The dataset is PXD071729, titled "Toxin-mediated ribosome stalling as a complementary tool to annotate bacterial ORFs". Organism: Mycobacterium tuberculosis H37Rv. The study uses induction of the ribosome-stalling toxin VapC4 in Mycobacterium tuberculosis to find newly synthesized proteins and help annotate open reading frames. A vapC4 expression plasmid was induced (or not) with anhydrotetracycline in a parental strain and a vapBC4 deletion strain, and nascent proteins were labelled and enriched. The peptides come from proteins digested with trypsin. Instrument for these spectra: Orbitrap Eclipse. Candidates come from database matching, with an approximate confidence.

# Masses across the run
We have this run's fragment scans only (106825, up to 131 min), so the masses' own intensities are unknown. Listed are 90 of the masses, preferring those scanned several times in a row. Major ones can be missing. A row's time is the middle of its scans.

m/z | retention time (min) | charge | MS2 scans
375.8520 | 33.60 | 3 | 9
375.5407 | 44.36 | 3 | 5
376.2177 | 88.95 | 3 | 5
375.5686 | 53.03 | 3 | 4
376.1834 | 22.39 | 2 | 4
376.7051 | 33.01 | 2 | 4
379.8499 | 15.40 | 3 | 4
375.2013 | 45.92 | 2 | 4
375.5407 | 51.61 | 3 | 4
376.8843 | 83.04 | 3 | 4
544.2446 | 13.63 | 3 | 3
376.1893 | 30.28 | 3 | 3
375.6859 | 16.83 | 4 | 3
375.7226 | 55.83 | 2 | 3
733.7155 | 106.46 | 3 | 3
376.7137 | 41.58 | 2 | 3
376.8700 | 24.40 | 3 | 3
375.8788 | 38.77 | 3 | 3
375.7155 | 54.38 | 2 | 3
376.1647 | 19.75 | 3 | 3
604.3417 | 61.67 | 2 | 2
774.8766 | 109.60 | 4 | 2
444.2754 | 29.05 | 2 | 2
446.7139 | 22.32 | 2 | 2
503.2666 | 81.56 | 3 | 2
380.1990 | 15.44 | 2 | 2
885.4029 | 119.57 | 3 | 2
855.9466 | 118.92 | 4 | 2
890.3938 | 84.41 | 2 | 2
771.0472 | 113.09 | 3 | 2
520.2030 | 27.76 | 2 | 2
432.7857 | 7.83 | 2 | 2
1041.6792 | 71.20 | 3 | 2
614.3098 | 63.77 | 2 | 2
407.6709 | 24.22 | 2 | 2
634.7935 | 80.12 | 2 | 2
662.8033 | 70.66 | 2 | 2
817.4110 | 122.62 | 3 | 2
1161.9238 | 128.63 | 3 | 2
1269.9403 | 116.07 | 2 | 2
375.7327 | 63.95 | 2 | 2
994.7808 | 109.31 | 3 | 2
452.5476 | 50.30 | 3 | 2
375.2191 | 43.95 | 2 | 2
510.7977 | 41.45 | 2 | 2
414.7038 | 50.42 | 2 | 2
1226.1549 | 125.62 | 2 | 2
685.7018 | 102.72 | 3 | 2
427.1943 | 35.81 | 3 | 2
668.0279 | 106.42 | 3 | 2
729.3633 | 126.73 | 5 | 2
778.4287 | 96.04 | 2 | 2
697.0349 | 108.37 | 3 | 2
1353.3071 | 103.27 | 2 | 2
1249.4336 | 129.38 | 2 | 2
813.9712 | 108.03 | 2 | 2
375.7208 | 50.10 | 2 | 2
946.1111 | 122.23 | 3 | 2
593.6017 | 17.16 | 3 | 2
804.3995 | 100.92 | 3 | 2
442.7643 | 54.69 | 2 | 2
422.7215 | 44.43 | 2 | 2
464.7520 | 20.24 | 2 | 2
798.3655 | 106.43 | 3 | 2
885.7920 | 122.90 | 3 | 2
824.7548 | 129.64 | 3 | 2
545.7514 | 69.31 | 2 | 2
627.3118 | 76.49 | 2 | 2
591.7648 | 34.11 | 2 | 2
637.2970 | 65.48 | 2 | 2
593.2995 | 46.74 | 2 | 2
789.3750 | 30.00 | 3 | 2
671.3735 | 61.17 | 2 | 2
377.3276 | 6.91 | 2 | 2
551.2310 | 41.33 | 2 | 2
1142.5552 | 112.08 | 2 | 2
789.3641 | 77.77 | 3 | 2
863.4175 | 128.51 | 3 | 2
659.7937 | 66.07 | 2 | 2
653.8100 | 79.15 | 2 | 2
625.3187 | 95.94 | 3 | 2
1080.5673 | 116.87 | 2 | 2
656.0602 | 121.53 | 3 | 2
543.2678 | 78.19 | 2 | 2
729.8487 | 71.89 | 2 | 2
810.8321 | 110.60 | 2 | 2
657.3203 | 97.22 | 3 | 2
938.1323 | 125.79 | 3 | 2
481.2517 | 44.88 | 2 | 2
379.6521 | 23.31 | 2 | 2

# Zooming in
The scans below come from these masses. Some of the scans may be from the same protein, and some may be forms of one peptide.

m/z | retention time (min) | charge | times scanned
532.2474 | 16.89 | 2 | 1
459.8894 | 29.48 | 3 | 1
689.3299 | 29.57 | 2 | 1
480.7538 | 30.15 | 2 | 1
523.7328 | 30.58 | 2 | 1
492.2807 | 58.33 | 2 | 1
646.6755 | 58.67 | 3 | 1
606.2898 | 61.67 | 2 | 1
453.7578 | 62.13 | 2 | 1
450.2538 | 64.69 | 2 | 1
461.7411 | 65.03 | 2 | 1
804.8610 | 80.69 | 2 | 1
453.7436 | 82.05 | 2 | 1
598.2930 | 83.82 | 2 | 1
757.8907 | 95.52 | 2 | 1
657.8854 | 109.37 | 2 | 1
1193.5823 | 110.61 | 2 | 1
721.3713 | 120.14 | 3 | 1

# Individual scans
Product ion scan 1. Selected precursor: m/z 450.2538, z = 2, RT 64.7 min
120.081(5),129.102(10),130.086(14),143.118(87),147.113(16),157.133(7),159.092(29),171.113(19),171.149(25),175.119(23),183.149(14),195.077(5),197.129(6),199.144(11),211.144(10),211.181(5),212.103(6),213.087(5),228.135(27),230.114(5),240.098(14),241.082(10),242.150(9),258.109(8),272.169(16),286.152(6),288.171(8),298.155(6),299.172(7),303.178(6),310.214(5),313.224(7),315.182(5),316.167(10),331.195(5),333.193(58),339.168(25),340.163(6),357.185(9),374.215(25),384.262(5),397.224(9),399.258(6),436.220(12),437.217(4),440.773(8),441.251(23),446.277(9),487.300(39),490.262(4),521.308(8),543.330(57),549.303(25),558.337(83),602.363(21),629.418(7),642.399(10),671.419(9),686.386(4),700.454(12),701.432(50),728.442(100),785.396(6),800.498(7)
ID: QEVPIWK, firm, 99%
Assignments:
  147.113 y1
  333.193 y2
  446.277 y3
  543.330 y4
  272.169 y4²⁺
  642.399 y5
  258.109 b2
  129.102 y1-H2O
  130.086 y1-NH3
  315.182 y2-H2O
  316.167 y2-NH3
  240.098 b2-H2O
  241.082 b2-NH3
  339.168 b3-H2O
  436.220 b4-H2O
  549.303 b5-H2O
  230.114 a2
  441.251 precursor-H2O²⁺
  310.214 internal-VPI
  397.224 internal-PIW
  159.092 immonium W
Probably mixed in: GIGLAIAQR, 2+, precursor 449.78. Ions: b2 171.113, y1 175.119, b3 228.135, y2 303.178, y3 374.215, y4 487.300, y5 558.337, y6 671.419, y7 728.442

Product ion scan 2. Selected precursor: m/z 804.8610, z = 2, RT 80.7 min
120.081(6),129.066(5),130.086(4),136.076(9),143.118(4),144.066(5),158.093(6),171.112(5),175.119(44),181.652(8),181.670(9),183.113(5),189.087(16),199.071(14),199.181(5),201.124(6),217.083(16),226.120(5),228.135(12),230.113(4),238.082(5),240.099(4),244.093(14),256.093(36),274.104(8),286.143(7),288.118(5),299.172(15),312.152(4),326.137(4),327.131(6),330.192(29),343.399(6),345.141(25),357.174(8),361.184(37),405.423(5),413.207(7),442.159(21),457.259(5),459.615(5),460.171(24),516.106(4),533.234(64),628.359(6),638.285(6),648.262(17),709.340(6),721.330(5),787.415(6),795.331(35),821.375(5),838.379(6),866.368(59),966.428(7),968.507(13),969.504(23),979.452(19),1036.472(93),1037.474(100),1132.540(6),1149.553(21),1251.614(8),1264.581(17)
ID: DTGADIGLAFDGDADR, firm, 99%
Assignments:
  175.119 y1
  361.184 y3
  533.234 y5
  648.262 y6
  795.331 y7
  866.368 y8
  979.452 y9
  1036.472 y10
  1149.553 y11
  1264.581 y12
  217.083 b2
  274.104 b3
  345.141 b4
  460.171 b5
  158.093 y1-NH3
  1132.540 y11-NH3
  199.071 b2-H2O
  256.093 b3-H2O
  327.131 b4-H2O
  442.159 b5-H2O
  189.087 a2
  129.066 internal-GA
  143.118 internal-IG-CO
  171.112 internal-IG
  230.113 internal-TGA
  244.093 internal-GAD
  286.143 internal-DIG
  120.081 immonium F
  1037.474 y10 13C

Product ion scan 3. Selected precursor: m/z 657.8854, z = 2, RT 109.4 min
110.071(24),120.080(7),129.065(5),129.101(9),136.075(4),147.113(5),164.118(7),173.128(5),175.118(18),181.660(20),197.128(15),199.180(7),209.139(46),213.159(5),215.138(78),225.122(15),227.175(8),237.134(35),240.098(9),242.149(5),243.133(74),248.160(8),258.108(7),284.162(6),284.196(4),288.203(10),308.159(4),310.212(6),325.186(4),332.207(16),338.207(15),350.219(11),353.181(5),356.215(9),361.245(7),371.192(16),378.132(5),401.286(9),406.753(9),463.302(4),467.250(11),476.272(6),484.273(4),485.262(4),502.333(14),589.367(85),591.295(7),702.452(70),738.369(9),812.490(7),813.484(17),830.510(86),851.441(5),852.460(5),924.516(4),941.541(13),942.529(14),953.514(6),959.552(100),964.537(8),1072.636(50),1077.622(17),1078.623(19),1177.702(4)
ID: ELLEQISTLIR, firm, 99%
Assignments:
  175.118 y1
  288.203 y2
  401.286 y3
  502.333 y4
  589.367 y5
  702.452 y6
  830.510 y7
  959.552 y8
  1072.636 y9
  243.133 b2
  356.215 b3
  485.262 b4
  812.490 y7-H2O
  813.484 y7-NH3
  406.753 y7-H2O²⁺
  941.541 y8-H2O
  942.529 y8-NH3
  225.122 b2-H2O
  338.207 b3-H2O
  467.250 b4-H2O
  215.138 a2
  199.180 internal-LL-CO
  227.175 internal-LL
  240.098 internal-EQ-H2O
  242.149 internal-QI
  258.108 internal-EQ
  353.181 internal-LEQ-H2O
  371.192 internal-LEQ
  484.273 internal-LLEQ
Probably mixed in: HVLIIFDDLTK, 2+, precursor 657.38. Ions: y1 147.113, b2 237.134, y2 248.160, b3 350.219, y3 361.245, b4 463.302, y4 476.272, y5 591.295, y6 738.369, b8 953.514, y8 964.537, y9 1077.622

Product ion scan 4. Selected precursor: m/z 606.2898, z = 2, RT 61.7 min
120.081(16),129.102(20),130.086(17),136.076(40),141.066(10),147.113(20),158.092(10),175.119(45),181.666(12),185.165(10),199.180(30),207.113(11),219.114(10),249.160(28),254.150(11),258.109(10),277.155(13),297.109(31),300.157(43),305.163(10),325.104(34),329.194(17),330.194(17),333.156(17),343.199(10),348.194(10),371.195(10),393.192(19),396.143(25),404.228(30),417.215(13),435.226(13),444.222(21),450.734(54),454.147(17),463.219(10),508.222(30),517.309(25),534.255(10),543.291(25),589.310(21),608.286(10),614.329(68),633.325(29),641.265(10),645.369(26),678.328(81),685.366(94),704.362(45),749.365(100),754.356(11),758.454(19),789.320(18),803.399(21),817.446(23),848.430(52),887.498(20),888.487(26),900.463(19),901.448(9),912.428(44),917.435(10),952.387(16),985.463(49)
ID: ADLYAAVDAM(ox)R, firm, 99%
Assignments:
  175.119 y1
  393.192 y3
  508.222 y4
  678.328 y6
  749.365 y7
  912.428 y8
  300.157 b3
  463.219 b4
  534.255 b5
  704.362 b7
  158.092 y1-NH3
  329.194 y3-CH4SO
  444.222 y4-CH4SO
  543.291 y5-CH4SO
  614.329 y6-CH4SO
  685.366 y7-CH4SO
  848.430 y8-CH4SO
  435.226 a4
  348.194 internal-LYA
  136.076 immonium Y

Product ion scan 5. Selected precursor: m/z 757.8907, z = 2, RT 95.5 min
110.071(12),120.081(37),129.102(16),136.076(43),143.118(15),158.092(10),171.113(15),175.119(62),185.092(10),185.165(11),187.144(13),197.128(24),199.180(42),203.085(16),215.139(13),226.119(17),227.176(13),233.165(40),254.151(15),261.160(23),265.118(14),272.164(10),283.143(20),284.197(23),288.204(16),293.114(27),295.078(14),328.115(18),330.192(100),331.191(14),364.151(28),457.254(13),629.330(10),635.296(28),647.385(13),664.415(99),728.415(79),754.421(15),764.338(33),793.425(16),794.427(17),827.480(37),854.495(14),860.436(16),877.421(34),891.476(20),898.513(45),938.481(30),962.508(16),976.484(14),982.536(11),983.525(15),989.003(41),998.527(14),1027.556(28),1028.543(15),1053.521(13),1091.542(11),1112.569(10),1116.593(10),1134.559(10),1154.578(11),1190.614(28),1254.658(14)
ID: LFYEAYPPM(ox)VIR, firm, 99%
Assignments:
  175.119 y1
  288.204 y2
  728.415 y6
  891.476 y7
  962.508 y8
  1091.542 y9
  261.160 b2
  158.092 y1-NH3
  664.415 y6-CH4SO
  827.480 y7-CH4SO
  898.513 y8-CH4SO
  1027.556 y9-CH4SO
  1190.614 y10-CH4SO
  233.165 a2
  364.151 internal-YEA
  120.081 immonium F
  136.076 immonium Y
Probably mixed in: M(ox)M(ox)TGVGRPQFSAVLEC(cam)ASAAR, 3+, precursor 757.69. Ions: b2 295.078, y6 635.296, y7 764.338, y8 877.421, y9 976.484, y11 1134.559

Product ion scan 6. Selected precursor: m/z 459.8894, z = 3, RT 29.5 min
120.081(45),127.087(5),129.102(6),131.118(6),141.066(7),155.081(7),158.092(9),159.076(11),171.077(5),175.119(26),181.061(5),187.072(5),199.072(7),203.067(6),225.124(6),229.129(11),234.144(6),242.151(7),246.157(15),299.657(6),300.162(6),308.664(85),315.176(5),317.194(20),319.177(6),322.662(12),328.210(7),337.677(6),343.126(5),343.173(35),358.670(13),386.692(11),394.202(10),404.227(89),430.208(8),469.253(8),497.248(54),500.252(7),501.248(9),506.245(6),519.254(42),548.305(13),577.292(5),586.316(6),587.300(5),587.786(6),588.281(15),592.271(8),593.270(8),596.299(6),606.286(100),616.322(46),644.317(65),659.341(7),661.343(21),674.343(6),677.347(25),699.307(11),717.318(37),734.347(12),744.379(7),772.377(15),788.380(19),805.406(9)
ID: GERPGFQSDSAAR, firm, 99%
Assignments:
  175.119 y1
  246.157 y2
  317.194 y3
  404.227 y4
  519.254 y5
  606.286 y6
  734.347 y7
  596.299 y11²⁺
  187.072 b2
  343.173 b3
  497.248 b5
  644.317 b6
  322.662 b6²⁺
  772.377 b7
  386.692 b7²⁺
  430.208 b8²⁺
  158.092 y1-NH3
  229.129 y2-NH3
  501.248 y5-H2O
  588.281 y6-H2O
  717.318 y7-NH3
  358.670 y7-H2O²⁺
  587.786 y11-NH3²⁺
  593.270 b12-H2O²⁺
  159.076 a2
  315.176 a3
  469.253 a5
  616.322 a6
  744.379 a7
  127.087 internal-PG-CO
  155.081 internal-PG
  203.067 internal-SD
  120.081 immonium F

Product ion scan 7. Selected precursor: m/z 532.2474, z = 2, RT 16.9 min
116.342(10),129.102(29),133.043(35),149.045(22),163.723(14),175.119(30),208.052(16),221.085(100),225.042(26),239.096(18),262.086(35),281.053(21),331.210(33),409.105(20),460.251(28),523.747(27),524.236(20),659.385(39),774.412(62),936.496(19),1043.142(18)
ID: C(cam)EDKAEGVR, firm, 99%
Assignments:
  175.119 y1
  331.210 y3
  460.251 y4
  659.385 y6
  774.412 y7
  133.043 a1
  262.086 a2

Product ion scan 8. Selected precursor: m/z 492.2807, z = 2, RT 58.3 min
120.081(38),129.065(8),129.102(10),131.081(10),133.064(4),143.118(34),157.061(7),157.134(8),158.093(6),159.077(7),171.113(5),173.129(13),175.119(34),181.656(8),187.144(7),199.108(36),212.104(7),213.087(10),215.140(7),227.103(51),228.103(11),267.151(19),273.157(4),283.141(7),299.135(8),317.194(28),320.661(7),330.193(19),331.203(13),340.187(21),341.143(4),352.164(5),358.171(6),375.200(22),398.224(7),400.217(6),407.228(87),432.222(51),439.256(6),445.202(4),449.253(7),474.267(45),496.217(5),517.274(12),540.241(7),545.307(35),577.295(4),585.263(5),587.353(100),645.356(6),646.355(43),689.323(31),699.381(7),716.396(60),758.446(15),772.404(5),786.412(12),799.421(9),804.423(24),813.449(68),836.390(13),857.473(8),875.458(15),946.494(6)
ID: AVPELVAER, firm, 99%
Assignments:
  175.119 y1
  375.200 y3
  474.267 y4
  587.353 y5
  716.396 y6
  813.449 y7
  407.228 y7²⁺
  171.113 b2
  158.093 y1-NH3
  358.171 y3-NH3
  398.224 y7-H2O²⁺
  143.118 a2
  340.187 internal-PEL
  439.256 internal-VPEL
Probably mixed in: GASSAASAASATIDAAR, 3+, precursor 493.25. Ions: b2 129.065, y3 317.194, y4 432.222, b6 445.202, y5 545.307, y6 646.355, y8 804.423, y9 875.458, y10 946.494

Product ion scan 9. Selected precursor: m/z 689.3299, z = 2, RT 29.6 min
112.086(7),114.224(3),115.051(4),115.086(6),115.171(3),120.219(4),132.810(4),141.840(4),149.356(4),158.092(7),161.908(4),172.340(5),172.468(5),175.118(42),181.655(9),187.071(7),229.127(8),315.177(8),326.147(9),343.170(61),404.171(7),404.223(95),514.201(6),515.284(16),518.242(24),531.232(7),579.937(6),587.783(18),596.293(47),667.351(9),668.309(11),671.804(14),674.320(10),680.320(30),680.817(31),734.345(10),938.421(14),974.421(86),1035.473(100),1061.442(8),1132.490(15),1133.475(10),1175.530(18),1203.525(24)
Same neutral mass as scan 6, in a different charge state and at about the same time. Shared peaks include that scan's b2, b3, y1, y4, y7 and y11²⁺.
ID: GERPGFQSDSAAR, firm, 99%
Assignments:
  175.118 y1
  404.223 y4
  734.345 y7
  938.421 y9
  1035.473 y10
  518.242 y10²⁺
  596.293 y11²⁺
  187.071 b2
  343.170 b3
  974.421 b9
  1061.442 b10
  531.232 b10²⁺
  1132.490 b11
  1203.525 b12
  158.092 y1-NH3
  229.127 y2-NH3
  587.783 y11-NH3²⁺
  326.147 b3-NH3
  315.177 a3
  1175.530 a12
  680.320 precursor-H2O²⁺
  680.817 precursor-NH3²⁺
  112.086 immonium R-NH3

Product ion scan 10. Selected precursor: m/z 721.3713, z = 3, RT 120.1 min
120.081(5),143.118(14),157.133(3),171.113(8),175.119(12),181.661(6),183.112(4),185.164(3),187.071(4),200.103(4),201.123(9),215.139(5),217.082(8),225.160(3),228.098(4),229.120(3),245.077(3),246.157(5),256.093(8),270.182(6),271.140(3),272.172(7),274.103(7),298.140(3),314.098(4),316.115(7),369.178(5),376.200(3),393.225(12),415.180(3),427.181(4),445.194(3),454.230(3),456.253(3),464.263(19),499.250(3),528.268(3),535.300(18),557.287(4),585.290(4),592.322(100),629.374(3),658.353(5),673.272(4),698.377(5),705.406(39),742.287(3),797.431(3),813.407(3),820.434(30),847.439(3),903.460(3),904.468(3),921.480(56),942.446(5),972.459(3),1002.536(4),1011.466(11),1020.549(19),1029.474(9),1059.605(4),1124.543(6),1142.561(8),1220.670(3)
ID: GLVGEEIDESLVTDLGAAFAR, firm, 99%
Assignments:
  175.119 y1
  246.157 y2
  393.225 y3
  464.263 y4
  535.300 y5
  592.322 y6
  705.406 y7
  820.434 y8
  921.480 y9
  1020.549 y10
  1220.670 y12
  171.113 b2
  270.182 b3
  585.290 b6
  698.377 b7
  813.407 b8
  942.446 b9
  1029.474 b10
  1142.561 b11
  376.200 y3-NH3
  1002.536 y10-H2O
  1011.466 b10-H2O
  1124.543 b11-H2O
  143.118 a2
  183.112 internal-SL-H2O
  187.071 internal-GE
  200.103 internal-GAA
  201.123 internal-SL
  217.082 internal-ES
  229.120 internal-ID
  245.077 internal-DE
  316.115 internal-GEE
  415.180 internal-VGEE
  445.194 internal-IDES
  120.081 immonium F

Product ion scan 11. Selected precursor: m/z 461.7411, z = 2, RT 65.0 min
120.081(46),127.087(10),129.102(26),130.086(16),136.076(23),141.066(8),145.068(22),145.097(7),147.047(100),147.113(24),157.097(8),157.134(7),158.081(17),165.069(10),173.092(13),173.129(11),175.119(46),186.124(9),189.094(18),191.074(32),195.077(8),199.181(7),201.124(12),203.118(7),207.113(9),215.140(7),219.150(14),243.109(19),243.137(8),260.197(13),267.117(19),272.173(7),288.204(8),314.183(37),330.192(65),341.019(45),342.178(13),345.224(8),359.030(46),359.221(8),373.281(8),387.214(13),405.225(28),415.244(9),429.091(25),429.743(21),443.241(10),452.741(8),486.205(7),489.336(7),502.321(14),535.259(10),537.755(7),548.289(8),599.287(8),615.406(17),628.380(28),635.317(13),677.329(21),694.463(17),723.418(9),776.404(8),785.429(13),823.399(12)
ID: M(ox)C(cam)IELLK, good, 90%
Assignments:
  147.113 y1
  260.197 y2
  373.281 y3
  502.321 y4
  615.406 y5
  129.102 y1-H2O
  130.086 y1-NH3
  486.205 b4-CH4SO
  599.287 b5-CH4SO
  429.743 precursor-CH4SO²⁺

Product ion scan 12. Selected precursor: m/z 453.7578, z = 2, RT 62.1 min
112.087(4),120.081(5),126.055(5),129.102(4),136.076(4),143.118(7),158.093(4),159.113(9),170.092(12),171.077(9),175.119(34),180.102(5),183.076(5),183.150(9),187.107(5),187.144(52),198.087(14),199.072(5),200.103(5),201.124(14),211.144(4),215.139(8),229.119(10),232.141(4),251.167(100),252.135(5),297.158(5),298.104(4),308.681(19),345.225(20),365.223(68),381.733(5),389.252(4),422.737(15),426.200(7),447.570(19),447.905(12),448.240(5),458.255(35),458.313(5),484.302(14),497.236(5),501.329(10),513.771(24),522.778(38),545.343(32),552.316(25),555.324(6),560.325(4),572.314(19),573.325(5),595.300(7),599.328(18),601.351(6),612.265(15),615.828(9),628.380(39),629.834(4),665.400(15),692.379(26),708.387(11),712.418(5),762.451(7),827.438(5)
ID: TLM(ox)SIIGR, firm, 99%
Assignments:
  175.119 y1
  232.141 y2
  345.225 y3
  458.313 y4
  545.343 y5
  692.379 y6
  215.139 b2
  158.093 y1-NH3
  628.380 y6-CH4SO
  187.144 a2
  112.087 immonium R-NH3

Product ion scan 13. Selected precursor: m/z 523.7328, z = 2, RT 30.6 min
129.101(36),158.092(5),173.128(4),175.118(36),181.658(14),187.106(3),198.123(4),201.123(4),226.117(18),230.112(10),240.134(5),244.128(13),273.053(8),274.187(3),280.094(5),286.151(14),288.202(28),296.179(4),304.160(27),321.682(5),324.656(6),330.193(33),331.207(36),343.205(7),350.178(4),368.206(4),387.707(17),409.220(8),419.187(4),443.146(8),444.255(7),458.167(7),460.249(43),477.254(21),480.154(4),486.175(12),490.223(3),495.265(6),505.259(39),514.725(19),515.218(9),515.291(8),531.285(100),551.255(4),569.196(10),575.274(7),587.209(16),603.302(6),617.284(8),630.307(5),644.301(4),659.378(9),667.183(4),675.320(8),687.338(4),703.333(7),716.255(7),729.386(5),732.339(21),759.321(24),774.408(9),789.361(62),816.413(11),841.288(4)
Compared with scan 7, the neutral mass is about 17.03 Da lighter. Recurring here: scan 7's y1, y3, y4, y6 and y7.
ID: C(pyrocam)EDKAEGVR, fair, 75%
Assignments:
  175.118 y1
  274.187 y2
  331.207 y3
  460.249 y4
  531.285 y5
  659.378 y6
  330.193 y6²⁺
  774.408 y7
  387.707 y7²⁺
  273.053 b2
  587.209 b5
  716.255 b6
  158.092 y1-NH3
  321.682 y6-NH3²⁺
  569.196 b5-H2O
  514.725 precursor-H2O²⁺
  515.218 precursor-NH3²⁺
  244.128 internal-DK

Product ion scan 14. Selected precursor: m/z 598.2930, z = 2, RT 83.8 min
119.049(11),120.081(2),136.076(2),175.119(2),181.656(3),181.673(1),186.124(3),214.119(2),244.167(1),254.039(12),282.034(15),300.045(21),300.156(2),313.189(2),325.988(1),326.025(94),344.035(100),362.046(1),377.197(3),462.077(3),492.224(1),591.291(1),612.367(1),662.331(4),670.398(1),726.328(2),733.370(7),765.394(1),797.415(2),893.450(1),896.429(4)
Relative to scan 4, the neutral mass is about 15.99 Da lighter. Recurring here: that scan's b3 and y1. Shifted by that mass: scan 4's y3 to 377.197, y4 to 492.224, y6 to 662.331, y7 to 733.370, y8 to 896.429.
ID: ADLYAAVDAMR, good, 90%
Assignments:
  175.119 y1
  377.197 y3
  492.224 y4
  591.291 y5
  662.331 y6
  733.370 y7
  896.429 y8
  300.156 b3
  136.076 immonium Y

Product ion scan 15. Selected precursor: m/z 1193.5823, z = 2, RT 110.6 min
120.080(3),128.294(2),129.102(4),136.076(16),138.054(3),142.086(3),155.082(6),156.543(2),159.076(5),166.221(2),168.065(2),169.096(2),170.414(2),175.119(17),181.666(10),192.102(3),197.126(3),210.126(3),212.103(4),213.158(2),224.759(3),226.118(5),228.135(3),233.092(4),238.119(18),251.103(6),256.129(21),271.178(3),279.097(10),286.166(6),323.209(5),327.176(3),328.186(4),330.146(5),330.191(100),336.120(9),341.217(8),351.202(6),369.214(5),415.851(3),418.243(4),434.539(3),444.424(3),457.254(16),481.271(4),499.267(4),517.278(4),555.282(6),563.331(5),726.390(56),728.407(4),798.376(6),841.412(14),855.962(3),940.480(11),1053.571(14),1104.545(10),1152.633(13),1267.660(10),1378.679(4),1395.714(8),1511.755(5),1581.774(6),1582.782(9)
ID: YDGTPGTIADQDVLVDYGAFLR, firm, 99%
Assignments:
  175.119 y1
  563.331 y5
  726.390 y6
  841.412 y7
  940.480 y8
  1053.571 y9
  1152.633 y10
  1267.660 y11
  1395.714 y12
  1581.774 y14
  279.097 b2
  336.120 b3
  271.178 y2-NH3
  418.243 y3-NH3
  1378.679 y12-NH3
  251.103 a2
  238.119 internal-GTP-H2O
  256.129 internal-GTP
  328.186 internal-DVL
  369.214 internal-PGTI
  120.080 immonium F
  136.076 immonium Y
  1582.782 y14 13C

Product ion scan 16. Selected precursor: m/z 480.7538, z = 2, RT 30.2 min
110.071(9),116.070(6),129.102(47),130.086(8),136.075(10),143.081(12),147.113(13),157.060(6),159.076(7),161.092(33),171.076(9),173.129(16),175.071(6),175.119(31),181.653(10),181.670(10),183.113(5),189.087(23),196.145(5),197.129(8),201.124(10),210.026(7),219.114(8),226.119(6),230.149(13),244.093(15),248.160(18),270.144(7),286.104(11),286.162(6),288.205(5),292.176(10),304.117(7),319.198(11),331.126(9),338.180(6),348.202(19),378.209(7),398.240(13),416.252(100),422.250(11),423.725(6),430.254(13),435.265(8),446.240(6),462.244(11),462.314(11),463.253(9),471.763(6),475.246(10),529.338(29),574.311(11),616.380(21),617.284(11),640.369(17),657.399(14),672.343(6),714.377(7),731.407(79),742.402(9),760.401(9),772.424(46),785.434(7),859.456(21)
ID: TSDQLPATK, firm, 99%
Assignments:
  147.113 y1
  248.160 y2
  319.198 y3
  416.252 y4
  529.338 y5
  657.399 y6
  772.424 y7
  859.456 y8
  189.087 b2
  304.117 b3
  129.102 y1-H2O
  130.086 y1-NH3
  230.149 y2-H2O
  398.240 y4-H2O
  640.369 y6-NH3
  171.076 b2-H2O
  286.104 b3-H2O
  161.092 a2
  244.093 internal-DQ
  270.144 internal-PAT
  331.126 internal-SDQ

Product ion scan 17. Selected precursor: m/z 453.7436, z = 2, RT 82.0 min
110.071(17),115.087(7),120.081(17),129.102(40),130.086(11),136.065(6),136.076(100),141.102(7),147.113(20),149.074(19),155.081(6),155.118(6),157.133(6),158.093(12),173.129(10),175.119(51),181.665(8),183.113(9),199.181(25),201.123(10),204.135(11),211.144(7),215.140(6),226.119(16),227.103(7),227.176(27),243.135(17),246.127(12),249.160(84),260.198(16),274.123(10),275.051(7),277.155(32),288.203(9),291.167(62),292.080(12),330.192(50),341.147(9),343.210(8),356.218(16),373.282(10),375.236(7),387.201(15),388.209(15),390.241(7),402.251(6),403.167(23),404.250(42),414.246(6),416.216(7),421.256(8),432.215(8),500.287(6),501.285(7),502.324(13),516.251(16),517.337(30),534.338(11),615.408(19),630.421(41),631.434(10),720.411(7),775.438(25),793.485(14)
Relative to scan 11, this peptide measures about 16.00 Da lighter. The peaks in common include that scan's y1, y2, y3, y4 and y5.
ID: MC(cam)IELLK, good, 90%
Assignments:
  147.113 y1
  260.198 y2
  373.282 y3
  502.324 y4
  615.408 y5
  775.438 y6
  292.080 b2
  129.102 y1-H2O
  130.086 y1-NH3
Probably mixed in: LYIIISGK, 2+, precursor 453.79. Ions: y2 204.135, b2 277.155, y3 291.167, b3 390.241, y4 404.250, y5 517.337, y6 630.421, y7 793.485

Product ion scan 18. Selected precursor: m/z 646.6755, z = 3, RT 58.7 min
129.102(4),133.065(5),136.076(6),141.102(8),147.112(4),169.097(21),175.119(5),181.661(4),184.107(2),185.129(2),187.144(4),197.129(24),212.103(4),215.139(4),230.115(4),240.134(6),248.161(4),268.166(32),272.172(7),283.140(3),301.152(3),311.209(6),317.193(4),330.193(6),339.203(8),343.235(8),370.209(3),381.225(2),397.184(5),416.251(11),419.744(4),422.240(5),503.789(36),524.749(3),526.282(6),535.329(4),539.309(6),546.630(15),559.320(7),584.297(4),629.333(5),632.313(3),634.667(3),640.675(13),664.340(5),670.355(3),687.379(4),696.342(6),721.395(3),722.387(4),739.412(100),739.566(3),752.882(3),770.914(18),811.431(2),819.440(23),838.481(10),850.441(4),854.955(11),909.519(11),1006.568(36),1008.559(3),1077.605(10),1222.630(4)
Against scan 16, this peptide measures about 977.51 Da heavier. Recurring here: that scan's y1, y2 and y4.
ID: QTAPPVRPMTSDQLPATK, good, 90%
Assignments:
  147.112 y1
  248.161 y2
  416.251 y4
  722.387 y13²⁺
  770.914 y14²⁺
  819.440 y15²⁺
  546.630 y15³⁺
  854.955 y16²⁺
  230.115 b2
  301.152 b3
  129.102 y1-H2O
  664.340 y12-NH3²⁺
  212.103 b2-H2O
  283.140 b3-H2O
  632.313 b12-H2O²⁺
  696.342 b13-H2O²⁺
  752.882 b14-H2O²⁺
  640.675 precursor-H2O³⁺
  339.203 internal-QLP
Probably mixed in: LTAPAVPNGQPVK, 2+, precursor 646.37. Ions: b2 215.139, y3 343.235, y7 739.412, y8 838.481, y9 909.519, y10 1006.568, y11 1077.605

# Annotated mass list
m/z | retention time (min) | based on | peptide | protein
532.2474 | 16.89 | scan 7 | C(cam)EDKAEGVR | moaE1
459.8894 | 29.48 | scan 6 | GERPGFQSDSAAR | Conserved protein (I6XDU8)
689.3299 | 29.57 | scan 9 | GERPGFQSDSAAR | Conserved protein (I6XDU8)
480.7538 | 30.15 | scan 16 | TSDQLPATK | Conserved protein (I6XDU8)
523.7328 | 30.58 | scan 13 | C(pyrocam)EDKAEGVR (uncertain) | moaE1, if the peptide is right
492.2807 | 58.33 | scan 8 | AVPELVAER | pmmA
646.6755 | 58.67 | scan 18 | QTAPPVRPMTSDQLPATK | Conserved protein (I6XDU8)
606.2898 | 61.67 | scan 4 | ADLYAAVDAM(ox)R | Conserved protein (I6XDU8)
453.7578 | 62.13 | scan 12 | TLM(ox)SIIGR | moaE1
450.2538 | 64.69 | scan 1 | QEVPIWK | moaE1
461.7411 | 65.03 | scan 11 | M(ox)C(cam)IELLK | moaE1
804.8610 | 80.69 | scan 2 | DTGADIGLAFDGDADR | pmmA
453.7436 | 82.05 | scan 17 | MC(cam)IELLK | moaE1
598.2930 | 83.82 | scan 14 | ADLYAAVDAMR | Conserved protein (I6XDU8)
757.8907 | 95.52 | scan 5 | LFYEAYPPM(ox)VIR | moaE1
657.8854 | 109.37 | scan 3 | ELLEQISTLIR | Conserved protein (I6XDU8)
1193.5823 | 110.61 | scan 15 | YDGTPGTIADQDVLVDYGAFLR | pmmA
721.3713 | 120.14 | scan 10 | GLVGEEIDESLVTDLGAAFAR | pmmA

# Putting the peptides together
- Scans 1, 5, 7, 11, 12 and 17: 5 peptides of Molybdopterin synthase catalytic subunit 1 (moaE1, P9WJR3). These scans cover residues 56-84 and 119-132 of its 147 residues. Scan 13 may belong here too.
- Scans 2, 8, 10 and 15: 4 peptides of Probable phosphomannomutase PmmA (PMM) (Phosphomannose mutase) (pmmA, O86374). These scans cover residues 19-39, 144-165, 236-251 and 293-301 of its 465 residues.
- Scans 3, 4, 6, 9, 14, 16 and 18: 5 peptides of Conserved protein (Rv2237A, I6XDU8). These scans cover residues 17-58 and 63-73 of its 78 residues.